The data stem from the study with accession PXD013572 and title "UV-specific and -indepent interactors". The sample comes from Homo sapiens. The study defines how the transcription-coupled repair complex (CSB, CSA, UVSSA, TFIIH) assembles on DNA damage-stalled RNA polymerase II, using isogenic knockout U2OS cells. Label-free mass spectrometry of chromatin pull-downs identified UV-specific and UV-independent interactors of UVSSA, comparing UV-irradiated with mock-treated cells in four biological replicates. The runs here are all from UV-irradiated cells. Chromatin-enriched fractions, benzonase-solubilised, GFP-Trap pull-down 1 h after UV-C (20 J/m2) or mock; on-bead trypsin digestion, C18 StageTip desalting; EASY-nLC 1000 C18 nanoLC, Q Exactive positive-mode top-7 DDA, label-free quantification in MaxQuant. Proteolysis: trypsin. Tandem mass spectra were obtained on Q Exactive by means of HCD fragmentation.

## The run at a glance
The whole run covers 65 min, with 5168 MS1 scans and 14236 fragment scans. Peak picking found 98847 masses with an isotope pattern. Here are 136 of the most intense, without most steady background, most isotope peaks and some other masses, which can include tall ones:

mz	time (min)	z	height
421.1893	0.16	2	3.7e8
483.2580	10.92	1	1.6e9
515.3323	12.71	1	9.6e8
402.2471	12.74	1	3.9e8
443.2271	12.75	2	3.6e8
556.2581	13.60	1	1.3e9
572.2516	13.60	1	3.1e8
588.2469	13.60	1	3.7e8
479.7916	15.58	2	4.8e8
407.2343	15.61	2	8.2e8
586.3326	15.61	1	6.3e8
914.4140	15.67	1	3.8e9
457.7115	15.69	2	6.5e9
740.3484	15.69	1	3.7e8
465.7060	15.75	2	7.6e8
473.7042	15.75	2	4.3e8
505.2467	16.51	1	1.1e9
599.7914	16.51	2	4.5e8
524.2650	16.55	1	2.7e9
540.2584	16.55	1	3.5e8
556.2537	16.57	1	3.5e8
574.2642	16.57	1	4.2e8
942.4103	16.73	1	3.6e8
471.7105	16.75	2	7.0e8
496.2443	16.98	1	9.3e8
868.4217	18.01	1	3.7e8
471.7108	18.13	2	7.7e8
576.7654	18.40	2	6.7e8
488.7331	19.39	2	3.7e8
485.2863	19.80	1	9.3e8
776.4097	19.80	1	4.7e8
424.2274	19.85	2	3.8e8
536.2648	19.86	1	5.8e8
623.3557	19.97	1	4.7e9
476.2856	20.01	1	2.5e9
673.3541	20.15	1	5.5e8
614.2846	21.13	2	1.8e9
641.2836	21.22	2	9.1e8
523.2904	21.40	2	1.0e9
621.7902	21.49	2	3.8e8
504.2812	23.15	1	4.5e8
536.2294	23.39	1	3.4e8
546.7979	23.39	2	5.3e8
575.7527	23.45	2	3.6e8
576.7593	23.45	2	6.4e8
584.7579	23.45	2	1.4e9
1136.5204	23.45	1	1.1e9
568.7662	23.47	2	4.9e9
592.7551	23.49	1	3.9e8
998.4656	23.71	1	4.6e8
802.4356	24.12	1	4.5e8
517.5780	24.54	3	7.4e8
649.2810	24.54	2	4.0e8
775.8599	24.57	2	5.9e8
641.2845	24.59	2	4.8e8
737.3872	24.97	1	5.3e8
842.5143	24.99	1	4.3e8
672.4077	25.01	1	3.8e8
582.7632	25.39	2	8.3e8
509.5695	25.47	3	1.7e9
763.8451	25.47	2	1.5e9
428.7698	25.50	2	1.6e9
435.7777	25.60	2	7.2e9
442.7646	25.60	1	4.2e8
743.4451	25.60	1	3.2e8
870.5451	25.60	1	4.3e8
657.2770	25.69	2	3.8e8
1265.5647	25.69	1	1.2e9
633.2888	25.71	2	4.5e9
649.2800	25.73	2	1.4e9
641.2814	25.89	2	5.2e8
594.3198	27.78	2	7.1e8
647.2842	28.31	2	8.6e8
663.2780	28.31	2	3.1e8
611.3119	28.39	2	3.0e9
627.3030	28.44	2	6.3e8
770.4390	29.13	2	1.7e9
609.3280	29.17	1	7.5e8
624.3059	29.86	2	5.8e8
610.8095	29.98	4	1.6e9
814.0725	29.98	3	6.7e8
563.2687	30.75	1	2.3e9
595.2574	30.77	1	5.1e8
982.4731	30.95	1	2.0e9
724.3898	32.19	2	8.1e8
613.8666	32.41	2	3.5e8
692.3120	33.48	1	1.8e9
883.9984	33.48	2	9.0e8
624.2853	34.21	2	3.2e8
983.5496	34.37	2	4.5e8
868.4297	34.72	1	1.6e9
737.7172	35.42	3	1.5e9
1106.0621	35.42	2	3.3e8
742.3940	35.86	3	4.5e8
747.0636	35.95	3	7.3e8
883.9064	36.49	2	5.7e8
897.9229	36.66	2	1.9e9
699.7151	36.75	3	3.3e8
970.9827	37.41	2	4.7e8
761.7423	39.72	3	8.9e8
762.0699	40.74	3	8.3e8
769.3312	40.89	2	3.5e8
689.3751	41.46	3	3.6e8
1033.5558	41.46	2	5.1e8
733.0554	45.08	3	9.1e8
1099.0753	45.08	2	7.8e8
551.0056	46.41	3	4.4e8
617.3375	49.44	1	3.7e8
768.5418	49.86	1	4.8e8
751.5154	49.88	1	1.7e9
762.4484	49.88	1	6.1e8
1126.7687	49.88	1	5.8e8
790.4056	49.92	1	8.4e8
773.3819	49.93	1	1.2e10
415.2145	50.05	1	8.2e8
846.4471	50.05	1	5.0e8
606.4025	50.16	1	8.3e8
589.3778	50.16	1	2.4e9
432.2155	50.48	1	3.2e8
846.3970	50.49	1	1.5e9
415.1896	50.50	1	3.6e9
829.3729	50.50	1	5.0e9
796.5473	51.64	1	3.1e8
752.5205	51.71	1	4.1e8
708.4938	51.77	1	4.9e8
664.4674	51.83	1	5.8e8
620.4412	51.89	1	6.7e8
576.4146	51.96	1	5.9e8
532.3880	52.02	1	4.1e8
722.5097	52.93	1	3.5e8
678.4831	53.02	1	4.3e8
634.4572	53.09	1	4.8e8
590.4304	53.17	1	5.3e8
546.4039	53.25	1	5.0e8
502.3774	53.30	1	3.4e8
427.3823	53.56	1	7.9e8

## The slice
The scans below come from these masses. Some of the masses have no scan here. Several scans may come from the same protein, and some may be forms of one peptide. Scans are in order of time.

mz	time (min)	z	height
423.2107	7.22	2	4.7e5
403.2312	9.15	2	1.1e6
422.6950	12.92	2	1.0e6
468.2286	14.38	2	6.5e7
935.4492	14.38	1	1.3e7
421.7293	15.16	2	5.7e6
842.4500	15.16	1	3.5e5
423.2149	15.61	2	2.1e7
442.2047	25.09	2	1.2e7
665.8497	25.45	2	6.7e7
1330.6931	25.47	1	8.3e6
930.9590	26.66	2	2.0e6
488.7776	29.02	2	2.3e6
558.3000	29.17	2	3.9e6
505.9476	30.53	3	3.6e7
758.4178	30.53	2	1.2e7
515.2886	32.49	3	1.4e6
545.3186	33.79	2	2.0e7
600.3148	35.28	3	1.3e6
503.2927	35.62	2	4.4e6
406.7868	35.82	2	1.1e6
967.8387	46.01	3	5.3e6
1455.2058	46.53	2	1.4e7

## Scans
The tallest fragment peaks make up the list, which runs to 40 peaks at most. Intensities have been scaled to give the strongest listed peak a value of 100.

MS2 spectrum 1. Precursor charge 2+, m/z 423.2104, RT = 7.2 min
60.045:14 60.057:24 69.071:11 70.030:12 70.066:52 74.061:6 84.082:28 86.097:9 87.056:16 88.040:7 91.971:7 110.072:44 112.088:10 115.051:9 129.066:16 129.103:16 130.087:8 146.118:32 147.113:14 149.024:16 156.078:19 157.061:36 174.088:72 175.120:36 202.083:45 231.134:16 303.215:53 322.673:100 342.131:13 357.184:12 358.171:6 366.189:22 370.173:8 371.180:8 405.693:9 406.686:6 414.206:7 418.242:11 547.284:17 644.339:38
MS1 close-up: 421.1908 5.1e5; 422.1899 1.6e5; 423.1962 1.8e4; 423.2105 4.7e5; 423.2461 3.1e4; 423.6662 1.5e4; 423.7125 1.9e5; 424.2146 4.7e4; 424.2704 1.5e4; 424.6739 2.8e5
Ranking:
1) NSPEDKR (prob. 0.99)
Assignments:
60.045  immonium S
70.066  immonium P
84.082  immonium K-NH3
87.056  a(1)
88.040  immonium D
112.088  immonium R-NH3
174.088  a(2)
175.120  y(1)
202.083  b(2)
303.215  y(2)
322.673  y(5)^2+
342.131  PED internal
357.184  y(6)-H2O^2+
366.189  y(6)^2+
414.206  precursor-H2O^2+
418.242  y(3)
547.284  y(4)
644.339  y(5)

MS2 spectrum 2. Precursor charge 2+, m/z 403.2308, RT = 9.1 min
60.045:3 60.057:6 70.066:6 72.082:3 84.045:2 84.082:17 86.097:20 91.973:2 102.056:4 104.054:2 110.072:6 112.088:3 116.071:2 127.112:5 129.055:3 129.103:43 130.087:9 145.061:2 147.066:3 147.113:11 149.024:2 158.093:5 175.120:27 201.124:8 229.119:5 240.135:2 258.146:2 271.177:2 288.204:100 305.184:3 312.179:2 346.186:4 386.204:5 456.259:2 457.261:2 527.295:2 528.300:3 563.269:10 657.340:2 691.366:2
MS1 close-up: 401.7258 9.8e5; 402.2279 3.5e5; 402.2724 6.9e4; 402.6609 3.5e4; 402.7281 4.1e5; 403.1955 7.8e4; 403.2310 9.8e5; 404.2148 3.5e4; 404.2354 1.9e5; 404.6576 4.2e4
Ranking:
1) LKEEASK as its M+1 isotope (prob. 0.70)
2) other (prob. 0.30)
Assignments:
60.045  immonium S
84.045  immonium E-H2O
84.082  immonium K-NH3
86.097  immonium L/I
102.056  immonium E
129.103  y(1)-H2O
130.087  y(1)-NH3
147.113  y(1)
305.184  y(3)
346.186  y(6)^2+
563.269  y(5)
691.366  y(6)

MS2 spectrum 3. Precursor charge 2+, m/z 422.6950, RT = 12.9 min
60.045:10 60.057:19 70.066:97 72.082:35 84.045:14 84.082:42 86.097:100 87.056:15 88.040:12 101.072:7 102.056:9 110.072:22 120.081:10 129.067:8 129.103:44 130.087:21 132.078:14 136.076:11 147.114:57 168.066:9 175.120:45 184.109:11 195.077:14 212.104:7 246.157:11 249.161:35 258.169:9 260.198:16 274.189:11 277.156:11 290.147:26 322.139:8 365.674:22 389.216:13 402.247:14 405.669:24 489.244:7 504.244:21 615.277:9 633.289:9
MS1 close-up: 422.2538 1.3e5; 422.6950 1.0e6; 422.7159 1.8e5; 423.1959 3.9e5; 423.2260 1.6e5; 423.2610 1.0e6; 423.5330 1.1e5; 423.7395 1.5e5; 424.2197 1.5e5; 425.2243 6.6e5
Ranking:
1) NPEDVDR (prob. 0.99)
Assignments:
70.066  immonium P
72.082  immonium V
84.045  immonium E-H2O
87.056  a(1)
88.040  immonium D
102.056  immonium E
175.120  y(1)
184.109  a(2)
195.077  b(2)-NH3
212.104  b(2)
290.147  y(2)
365.674  y(6)^2+
389.216  y(3)
504.244  y(4)
615.277  y(5)-H2O
633.289  y(5)

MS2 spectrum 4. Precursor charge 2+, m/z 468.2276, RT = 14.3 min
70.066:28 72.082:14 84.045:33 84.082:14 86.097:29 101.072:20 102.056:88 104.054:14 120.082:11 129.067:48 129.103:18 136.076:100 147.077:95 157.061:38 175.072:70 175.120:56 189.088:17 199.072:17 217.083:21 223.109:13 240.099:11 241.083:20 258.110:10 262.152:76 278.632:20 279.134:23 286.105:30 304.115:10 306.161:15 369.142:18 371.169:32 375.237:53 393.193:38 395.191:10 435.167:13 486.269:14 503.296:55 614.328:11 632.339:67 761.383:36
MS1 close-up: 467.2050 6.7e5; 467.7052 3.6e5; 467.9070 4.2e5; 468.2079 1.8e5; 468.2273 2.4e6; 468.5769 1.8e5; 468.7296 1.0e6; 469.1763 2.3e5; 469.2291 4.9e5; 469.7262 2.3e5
Ranking:
1) SSEEQLSR (prob. 0.99)
Assignments:
84.045  immonium E-H2O
86.097  immonium L/I
101.072  immonium Q
102.056  immonium E
147.077  a(2)
157.061  b(2)-H2O
175.072  b(2)
175.120  y(1)
189.088  SE-CO internal
199.072  SE-H2O internal
217.083  SE internal
240.099  EQ-H2O internal
258.110  EQ internal
262.152  y(2)
286.105  b(3)-H2O
304.115  b(3)
375.237  y(3)
486.269  y(4)-NH3
503.296  y(4)
614.328  y(5)-H2O
632.339  y(5)
761.383  y(6)

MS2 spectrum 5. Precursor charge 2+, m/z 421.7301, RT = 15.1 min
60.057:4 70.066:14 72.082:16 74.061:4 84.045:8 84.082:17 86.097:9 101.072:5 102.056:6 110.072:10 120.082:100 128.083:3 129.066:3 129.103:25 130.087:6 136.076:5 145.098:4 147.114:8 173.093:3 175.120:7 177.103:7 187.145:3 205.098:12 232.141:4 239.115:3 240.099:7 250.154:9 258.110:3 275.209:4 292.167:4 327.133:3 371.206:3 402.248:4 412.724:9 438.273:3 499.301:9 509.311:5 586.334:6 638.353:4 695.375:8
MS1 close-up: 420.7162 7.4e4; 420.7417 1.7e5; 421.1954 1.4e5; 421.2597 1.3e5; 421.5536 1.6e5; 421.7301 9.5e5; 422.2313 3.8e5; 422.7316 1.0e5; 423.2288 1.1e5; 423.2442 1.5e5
Ranking:
1) FGEAYKK (prob. 0.99)
Assignments:
84.045  immonium E-H2O
84.082  immonium K-NH3
102.056  immonium E
120.082  immonium F
129.103  y(1)-H2O
130.087  y(1)-NH3
136.076  immonium Y
147.114  y(1)
177.103  a(2)
205.098  b(2)
240.099  GEA-H2O internal
258.110  GEA internal
275.209  y(2)
292.167  YK internal
412.724  precursor-H2O^2+
438.273  y(3)
509.311  y(4)
638.353  y(5)
695.375  y(6)

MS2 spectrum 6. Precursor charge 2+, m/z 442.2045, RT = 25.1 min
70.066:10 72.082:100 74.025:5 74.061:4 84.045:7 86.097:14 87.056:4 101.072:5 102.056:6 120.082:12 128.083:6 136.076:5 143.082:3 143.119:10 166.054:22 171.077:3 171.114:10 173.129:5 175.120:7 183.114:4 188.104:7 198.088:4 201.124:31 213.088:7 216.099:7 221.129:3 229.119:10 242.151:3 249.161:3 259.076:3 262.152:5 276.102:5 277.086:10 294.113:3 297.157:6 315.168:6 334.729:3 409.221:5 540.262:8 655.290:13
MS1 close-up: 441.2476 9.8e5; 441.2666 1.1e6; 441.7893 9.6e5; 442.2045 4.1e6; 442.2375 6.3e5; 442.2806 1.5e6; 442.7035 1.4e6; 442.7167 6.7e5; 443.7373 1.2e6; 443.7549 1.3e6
Ranking:
1) VEDMFSR (prob. 0.99)
Assignments:
72.082  immonium V
84.045  immonium E-H2O
102.056  immonium E
120.082  immonium F
175.120  y(1)
201.124  a(2)
229.119  b(2)
262.152  y(2)
409.221  y(3)
540.262  y(4)
655.290  y(5)

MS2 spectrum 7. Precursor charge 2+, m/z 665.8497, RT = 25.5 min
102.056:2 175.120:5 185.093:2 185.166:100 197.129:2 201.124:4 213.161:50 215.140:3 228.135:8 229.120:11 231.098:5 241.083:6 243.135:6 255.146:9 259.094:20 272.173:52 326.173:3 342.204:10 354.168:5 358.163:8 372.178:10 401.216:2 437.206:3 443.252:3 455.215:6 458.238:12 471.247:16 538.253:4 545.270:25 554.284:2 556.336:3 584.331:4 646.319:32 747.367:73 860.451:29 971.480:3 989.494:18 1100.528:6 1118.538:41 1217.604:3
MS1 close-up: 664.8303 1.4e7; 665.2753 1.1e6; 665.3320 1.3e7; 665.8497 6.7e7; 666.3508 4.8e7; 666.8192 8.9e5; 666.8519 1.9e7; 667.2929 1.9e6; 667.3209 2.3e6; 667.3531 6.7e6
Ranking:
1) LVEELTTSGEPR (prob. 0.99)
Assignments:
102.056  immonium E
175.120  y(1)
185.166  a(2)
197.129  LT-H2O internal
201.124  VE-CO internal
213.161  b(2)
215.140  LT internal
229.120  VE internal
231.098  EE-CO internal
241.083  EE-H2O internal
243.135  EL internal
255.146  y(2)-NH3
259.094  EE internal
272.173  y(2)
342.204  b(3)
354.168  EEL-H2O internal
358.163  VEE internal
372.178  EEL internal
401.216  y(3)
443.252  a(4)
458.238  y(4)
471.247  b(4)
545.270  y(5)
556.336  a(5)
584.331  b(5)
646.319  y(6)
747.367  y(7)
860.451  y(8)
971.480  y(9)-H2O
989.494  y(9)
1100.528  y(10)-H2O
1118.538  y(10)
1217.604  y(11)

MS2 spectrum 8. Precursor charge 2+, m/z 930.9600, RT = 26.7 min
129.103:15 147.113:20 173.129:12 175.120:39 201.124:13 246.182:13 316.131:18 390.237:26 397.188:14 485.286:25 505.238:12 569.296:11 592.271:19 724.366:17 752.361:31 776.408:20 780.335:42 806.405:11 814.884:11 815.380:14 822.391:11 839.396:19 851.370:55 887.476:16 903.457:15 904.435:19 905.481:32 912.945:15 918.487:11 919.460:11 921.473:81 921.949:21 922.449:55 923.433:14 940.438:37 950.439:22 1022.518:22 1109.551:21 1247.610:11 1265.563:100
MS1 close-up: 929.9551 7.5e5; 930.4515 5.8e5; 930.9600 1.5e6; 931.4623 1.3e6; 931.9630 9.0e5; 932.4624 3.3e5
Ranking:
1) LSLEGDHSTPP[+15.9949]SAYGSVK (prob. 0.20)
2) LSLEGDHSTP[+15.9949]PSAYGSVK (prob. 0.05)
3) other (prob. 0.75)
Assignments, taking the likeliest candidate:
129.103  y(1)-H2O
147.113  y(1)
173.129  a(2)
201.124  b(2)
246.182  y(2)
390.237  y(4)
724.366  a(7)
752.361  b(7)
806.405  y(8)-H2O
822.391  y(16)-NH3^2+
839.396  b(8)
903.457  y(9)-H2O
921.473  y(9)
921.949  precursor-H2O^2+
922.449  precursor-NH3^2+
940.438  b(9)
1022.518  y(10)
1109.551  y(11)

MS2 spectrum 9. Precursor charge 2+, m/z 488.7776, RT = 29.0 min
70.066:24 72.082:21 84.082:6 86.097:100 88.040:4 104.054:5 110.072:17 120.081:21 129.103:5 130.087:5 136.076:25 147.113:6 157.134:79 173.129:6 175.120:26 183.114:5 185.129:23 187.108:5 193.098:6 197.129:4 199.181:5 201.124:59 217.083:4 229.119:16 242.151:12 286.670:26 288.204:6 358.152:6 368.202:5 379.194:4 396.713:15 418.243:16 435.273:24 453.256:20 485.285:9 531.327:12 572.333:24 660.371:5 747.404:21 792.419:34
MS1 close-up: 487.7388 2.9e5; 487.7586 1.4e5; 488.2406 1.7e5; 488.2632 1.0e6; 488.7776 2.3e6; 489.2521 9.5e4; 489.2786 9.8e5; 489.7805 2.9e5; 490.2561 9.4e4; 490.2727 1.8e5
Ranking:
1) ALGYHFLR (prob. 0.99)
Assignments:
86.097  immonium L/I
110.072  immonium H
120.081  immonium F
136.076  immonium Y
157.134  a(2)
175.120  y(1)
185.129  b(2)
242.151  b(3)
286.670  y(4)^2+
288.204  y(2)
358.152  GYH internal
368.202  y(5)^2+
396.713  y(6)^2+
418.243  y(3)-NH3
435.273  y(3)
453.256  y(7)^2+
572.333  y(4)
792.419  y(6)

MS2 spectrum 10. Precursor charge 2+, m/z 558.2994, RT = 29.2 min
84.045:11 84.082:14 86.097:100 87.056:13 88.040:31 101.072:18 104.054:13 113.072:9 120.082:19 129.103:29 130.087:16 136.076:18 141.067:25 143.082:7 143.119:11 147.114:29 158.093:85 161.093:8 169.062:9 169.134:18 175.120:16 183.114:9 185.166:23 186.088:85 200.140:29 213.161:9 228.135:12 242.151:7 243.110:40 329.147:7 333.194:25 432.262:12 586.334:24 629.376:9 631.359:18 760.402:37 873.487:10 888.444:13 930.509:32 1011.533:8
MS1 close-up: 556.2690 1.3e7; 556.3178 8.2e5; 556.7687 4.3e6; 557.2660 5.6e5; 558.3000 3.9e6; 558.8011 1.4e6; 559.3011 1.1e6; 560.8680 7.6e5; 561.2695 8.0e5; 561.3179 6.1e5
Ranking:
1) NAGIEAQVWK (prob. 0.99)
Assignments:
84.045  immonium E-H2O
84.082  immonium K-NH3
86.097  immonium L/I
87.056  a(1)
101.072  immonium Q
129.103  y(1)-H2O
130.087  y(1)-NH3
147.114  y(1)
158.093  a(2)
169.062  b(2)-NH3
186.088  b(2)
200.140  QV-CO internal
228.135  QV internal
242.151  AGI internal
243.110  b(3)
329.147  EAQ internal
333.194  y(2)
432.262  y(3)
631.359  y(5)
760.402  y(6)
873.487  y(7)
930.509  y(8)

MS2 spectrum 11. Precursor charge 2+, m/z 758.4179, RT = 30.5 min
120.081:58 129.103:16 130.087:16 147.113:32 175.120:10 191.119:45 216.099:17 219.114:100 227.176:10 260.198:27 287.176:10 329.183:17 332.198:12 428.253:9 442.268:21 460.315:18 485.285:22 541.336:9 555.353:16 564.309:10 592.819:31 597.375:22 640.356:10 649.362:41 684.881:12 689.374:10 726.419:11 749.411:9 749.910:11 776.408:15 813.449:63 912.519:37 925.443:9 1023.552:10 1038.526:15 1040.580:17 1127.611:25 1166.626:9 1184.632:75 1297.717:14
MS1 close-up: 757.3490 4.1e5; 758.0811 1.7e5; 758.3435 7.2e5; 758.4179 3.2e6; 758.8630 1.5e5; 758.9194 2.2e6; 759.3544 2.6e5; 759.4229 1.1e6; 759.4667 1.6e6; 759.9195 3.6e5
Ranking:
1) FAIGSQVSEHSIIK (prob. 0.99)
Assignments:
120.081  immonium F
129.103  y(1)-H2O
130.087  y(1)-NH3
147.113  y(1)
191.119  a(2)
216.099  SQ internal
219.114  b(2)
227.176  II internal
260.198  y(2)
329.183  AIGS internal
332.198  b(3)
460.315  y(4)
564.309  y(10)^2+
592.819  y(11)^2+
597.375  y(5)
640.356  y(12)-H2O^2+
649.362  y(12)^2+
684.881  y(13)^2+
726.419  y(6)
749.411  precursor-H2O^2+
749.910  precursor-H2O^2+ iso1
813.449  y(7)
912.519  y(8)
1023.552  y(9)-NH3
1040.580  y(9)
1127.611  y(10)
1166.626  y(11)-H2O
1184.632  y(11)
1297.717  y(12)

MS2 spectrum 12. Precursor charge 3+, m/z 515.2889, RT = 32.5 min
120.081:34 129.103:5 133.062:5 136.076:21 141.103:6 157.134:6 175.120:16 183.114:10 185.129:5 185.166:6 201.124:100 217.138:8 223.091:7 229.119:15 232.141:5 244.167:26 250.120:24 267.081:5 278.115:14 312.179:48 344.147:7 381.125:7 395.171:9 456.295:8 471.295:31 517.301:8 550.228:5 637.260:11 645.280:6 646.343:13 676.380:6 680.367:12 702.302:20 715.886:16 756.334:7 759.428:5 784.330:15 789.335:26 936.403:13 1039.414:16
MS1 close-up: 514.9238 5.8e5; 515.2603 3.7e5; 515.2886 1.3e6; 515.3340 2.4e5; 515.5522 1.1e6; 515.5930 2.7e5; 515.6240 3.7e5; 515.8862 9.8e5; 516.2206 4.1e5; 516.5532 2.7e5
Ranking:
1) IAMRPGLEGYALPR (prob. 0.90)
Assignments:
136.076  immonium Y
157.134  a(2)
175.120  y(1)
185.129  b(2)
456.295  y(4)
676.380  y(6)
680.367  y(12)^2+
715.886  y(13)^2+

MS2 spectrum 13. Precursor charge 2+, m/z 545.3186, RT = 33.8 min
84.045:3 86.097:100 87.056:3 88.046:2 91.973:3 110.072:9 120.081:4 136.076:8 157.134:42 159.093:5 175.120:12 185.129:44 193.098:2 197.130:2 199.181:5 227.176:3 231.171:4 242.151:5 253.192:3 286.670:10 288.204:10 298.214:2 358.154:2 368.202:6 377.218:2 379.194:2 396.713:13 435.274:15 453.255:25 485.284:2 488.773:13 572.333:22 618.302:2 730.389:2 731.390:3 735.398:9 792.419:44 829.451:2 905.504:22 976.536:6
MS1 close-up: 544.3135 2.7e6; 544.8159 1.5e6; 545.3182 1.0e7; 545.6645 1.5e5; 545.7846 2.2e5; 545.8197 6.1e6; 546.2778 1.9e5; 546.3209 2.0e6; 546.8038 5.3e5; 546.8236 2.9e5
Compared with scan 9, this peptide measures about 113.08 Da heavier. The peaks in common include scan 9's y(2), y(3), y(4), y(4)^2+, y(5)^2+, y(6), y(6)^2+ and y(7)^2+. Moved by the same mass: that scan's b(2) to 298.214 (b(3) here).
Ranking:
1) LALGYHFLR (prob. 0.99)
Assignments:
86.097  immonium L/I
110.072  immonium H
120.081  immonium F
136.076  immonium Y
157.134  a(2)
175.120  y(1)
185.129  b(2)
242.151  ALG internal
286.670  y(4)^2+
288.204  y(2)
298.214  b(3)
358.154  GYH internal
368.202  y(5)^2+
396.713  y(6)^2+
435.274  y(3)
453.255  y(7)^2+
488.773  y(8)^2+
572.333  y(4)
735.398  y(5)
792.419  y(6)
905.504  y(7)
976.536  y(8)

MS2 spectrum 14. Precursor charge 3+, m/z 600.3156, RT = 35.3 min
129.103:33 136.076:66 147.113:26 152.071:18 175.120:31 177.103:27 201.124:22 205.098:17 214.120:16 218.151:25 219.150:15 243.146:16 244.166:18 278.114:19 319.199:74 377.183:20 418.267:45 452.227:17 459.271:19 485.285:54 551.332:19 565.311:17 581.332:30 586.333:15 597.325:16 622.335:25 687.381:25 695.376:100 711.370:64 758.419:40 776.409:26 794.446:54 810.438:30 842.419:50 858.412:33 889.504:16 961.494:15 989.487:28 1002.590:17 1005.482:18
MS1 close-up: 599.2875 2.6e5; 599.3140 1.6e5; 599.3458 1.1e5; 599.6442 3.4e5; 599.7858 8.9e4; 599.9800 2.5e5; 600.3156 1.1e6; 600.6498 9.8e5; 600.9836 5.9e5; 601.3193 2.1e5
Ranking: no confident match

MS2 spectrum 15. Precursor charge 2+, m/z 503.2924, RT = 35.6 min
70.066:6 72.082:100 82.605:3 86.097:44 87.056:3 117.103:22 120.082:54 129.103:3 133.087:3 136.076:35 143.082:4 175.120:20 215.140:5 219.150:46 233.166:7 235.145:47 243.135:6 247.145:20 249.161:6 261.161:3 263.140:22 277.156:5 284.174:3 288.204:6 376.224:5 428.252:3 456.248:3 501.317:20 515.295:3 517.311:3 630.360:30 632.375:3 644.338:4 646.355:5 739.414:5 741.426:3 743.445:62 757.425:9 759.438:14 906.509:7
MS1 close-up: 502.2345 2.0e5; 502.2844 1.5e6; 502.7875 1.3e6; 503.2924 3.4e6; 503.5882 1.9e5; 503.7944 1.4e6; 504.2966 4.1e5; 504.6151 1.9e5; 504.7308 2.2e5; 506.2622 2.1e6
Ranking:
1) VYEINVLR (prob. 0.45)
2) VYIENVLR (prob. 0.45)
Assignments, taking the likeliest candidate:
72.082  immonium V
86.097  immonium L/I
87.056  immonium N
136.076  immonium Y
175.120  y(1)
215.140  EI-CO internal
235.145  a(2)
243.135  EI internal
263.140  b(2)
288.204  y(2)
456.248  EINV internal
501.317  y(4)
743.445  y(6)
906.509  y(7)

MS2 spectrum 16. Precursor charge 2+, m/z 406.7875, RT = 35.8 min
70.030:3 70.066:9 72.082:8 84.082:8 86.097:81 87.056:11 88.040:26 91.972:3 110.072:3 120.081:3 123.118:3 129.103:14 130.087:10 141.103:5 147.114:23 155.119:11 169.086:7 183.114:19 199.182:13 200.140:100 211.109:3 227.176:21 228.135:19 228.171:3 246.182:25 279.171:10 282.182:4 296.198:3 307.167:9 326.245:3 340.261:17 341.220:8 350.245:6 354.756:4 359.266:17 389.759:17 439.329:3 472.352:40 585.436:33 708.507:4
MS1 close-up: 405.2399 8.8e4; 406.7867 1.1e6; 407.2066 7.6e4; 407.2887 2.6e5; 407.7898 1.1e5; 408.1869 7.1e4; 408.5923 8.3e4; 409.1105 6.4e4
Ranking:
1) NLILLVK (prob. 0.99)
Assignments:
72.082  immonium V
84.082  immonium K-NH3
86.097  immonium L/I
87.056  a(1)
129.103  y(1)-H2O
130.087  y(1)-NH3
147.114  y(1)
199.182  LI-CO internal
200.140  a(2)
211.109  b(2)-NH3
227.176  LI internal
228.135  b(2)
228.171  y(2)-H2O
246.182  y(2)
326.245  LLV internal
340.261  LIL internal
341.220  b(3)
359.266  y(3)
439.329  ILLV internal
472.352  y(4)
585.436  y(5)

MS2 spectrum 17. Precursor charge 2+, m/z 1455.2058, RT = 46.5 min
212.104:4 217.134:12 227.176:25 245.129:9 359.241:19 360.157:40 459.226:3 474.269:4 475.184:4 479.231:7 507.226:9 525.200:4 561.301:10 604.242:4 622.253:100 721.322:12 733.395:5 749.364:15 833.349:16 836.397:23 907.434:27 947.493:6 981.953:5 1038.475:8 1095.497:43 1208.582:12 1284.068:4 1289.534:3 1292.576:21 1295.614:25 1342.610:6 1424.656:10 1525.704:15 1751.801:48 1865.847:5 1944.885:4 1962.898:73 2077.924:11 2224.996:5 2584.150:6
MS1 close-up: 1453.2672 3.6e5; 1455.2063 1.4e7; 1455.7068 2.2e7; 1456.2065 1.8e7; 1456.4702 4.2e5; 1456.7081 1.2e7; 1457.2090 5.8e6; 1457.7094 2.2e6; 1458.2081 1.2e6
Ranking:
1) LLVPFDFDPNPETESLGMASGMSDALR (prob. 0.99)
Assignments:
212.104  PN internal
217.134  PF-CO internal
227.176  b(2)
245.129  PF internal
359.241  y(3)
360.157  PFD internal
459.226  VPFD internal
474.269  y(4)
475.184  DFDP internal
507.226  PFDF internal
525.200  FDFD internal
561.301  y(5)
622.253  PFDFD internal
749.364  y(7)
836.397  y(8)
907.434  y(9)
947.493  b(8)
981.953  y(19)^2+
1038.475  y(10)
1095.497  y(11)
1208.582  y(12)
1284.068  y(24)-NH3^2+
1292.576  y(24)^2+
1295.614  y(13)
1424.656  y(14)
1525.704  y(15)
1751.801  y(17)
1865.847  y(18)
1944.885  y(19)-H2O
1962.898  y(19)
2077.924  y(20)
2224.996  y(21)
2584.150  y(24)

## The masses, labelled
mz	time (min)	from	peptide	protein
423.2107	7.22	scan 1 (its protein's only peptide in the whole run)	NSPEDKR	EIF4EBP1 (rests on one peptide)
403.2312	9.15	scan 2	LKEEASK as its M+1 isotope (uncertain)	SMC1A (or a close relative), if the peptide is right
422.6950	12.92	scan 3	NPEDVDR	CSNK1E
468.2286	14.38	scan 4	SSEEQLSR	UVSSA
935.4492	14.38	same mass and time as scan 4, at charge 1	SSEEQLSR	UVSSA
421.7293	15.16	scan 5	FGEAYKK	UVSSA
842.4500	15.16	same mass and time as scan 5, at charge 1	FGEAYKK	UVSSA
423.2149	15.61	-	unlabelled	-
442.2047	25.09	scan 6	VEDMFSR	ELAVL1
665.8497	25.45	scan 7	LVEELTTSGEPR	UVSSA
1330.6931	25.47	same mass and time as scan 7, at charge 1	LVEELTTSGEPR	UVSSA
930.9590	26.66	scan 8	LSLEGDHSTPP[+15.9949]SAYGSVK (only a guess)	ANXA2 (or a close relative), if the peptide is right
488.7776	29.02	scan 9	ALGYHFLR	UVSSA
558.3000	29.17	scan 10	NAGIEAQVWK	SYNPO
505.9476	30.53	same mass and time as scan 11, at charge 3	FAIGSQVSEHSIIK	MCM5
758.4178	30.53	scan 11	FAIGSQVSEHSIIK	MCM5
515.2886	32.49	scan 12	IAMRPGLEGYALPR	MCM5
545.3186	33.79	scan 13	LALGYHFLR	UVSSA
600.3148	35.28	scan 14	unlabelled	-
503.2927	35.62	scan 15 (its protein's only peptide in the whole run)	VYEINVLR (only a guess)	CELF1, if the peptide is right (rests on one peptide)
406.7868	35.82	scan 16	NLILLVK	OAS3
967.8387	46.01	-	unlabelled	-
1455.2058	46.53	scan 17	LLVPFDFDPNPETESLGMASGMSDALR	UVSSA

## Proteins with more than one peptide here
- Scans 4, 5, 7, 9, 13 and 17: 6 peptides of UV-stimulated scaffold protein A (UVSSA, Q2YD98). These scans cover residues 8-19, 34-41, 124-139 and 202-228 of its 709 residues.
- Scans 11 and 12: 2 peptides of DNA replication licensing factor MCM5 (MCM5, P33992). These scans cover residues 182-195 and 683-696 of its 734 residues.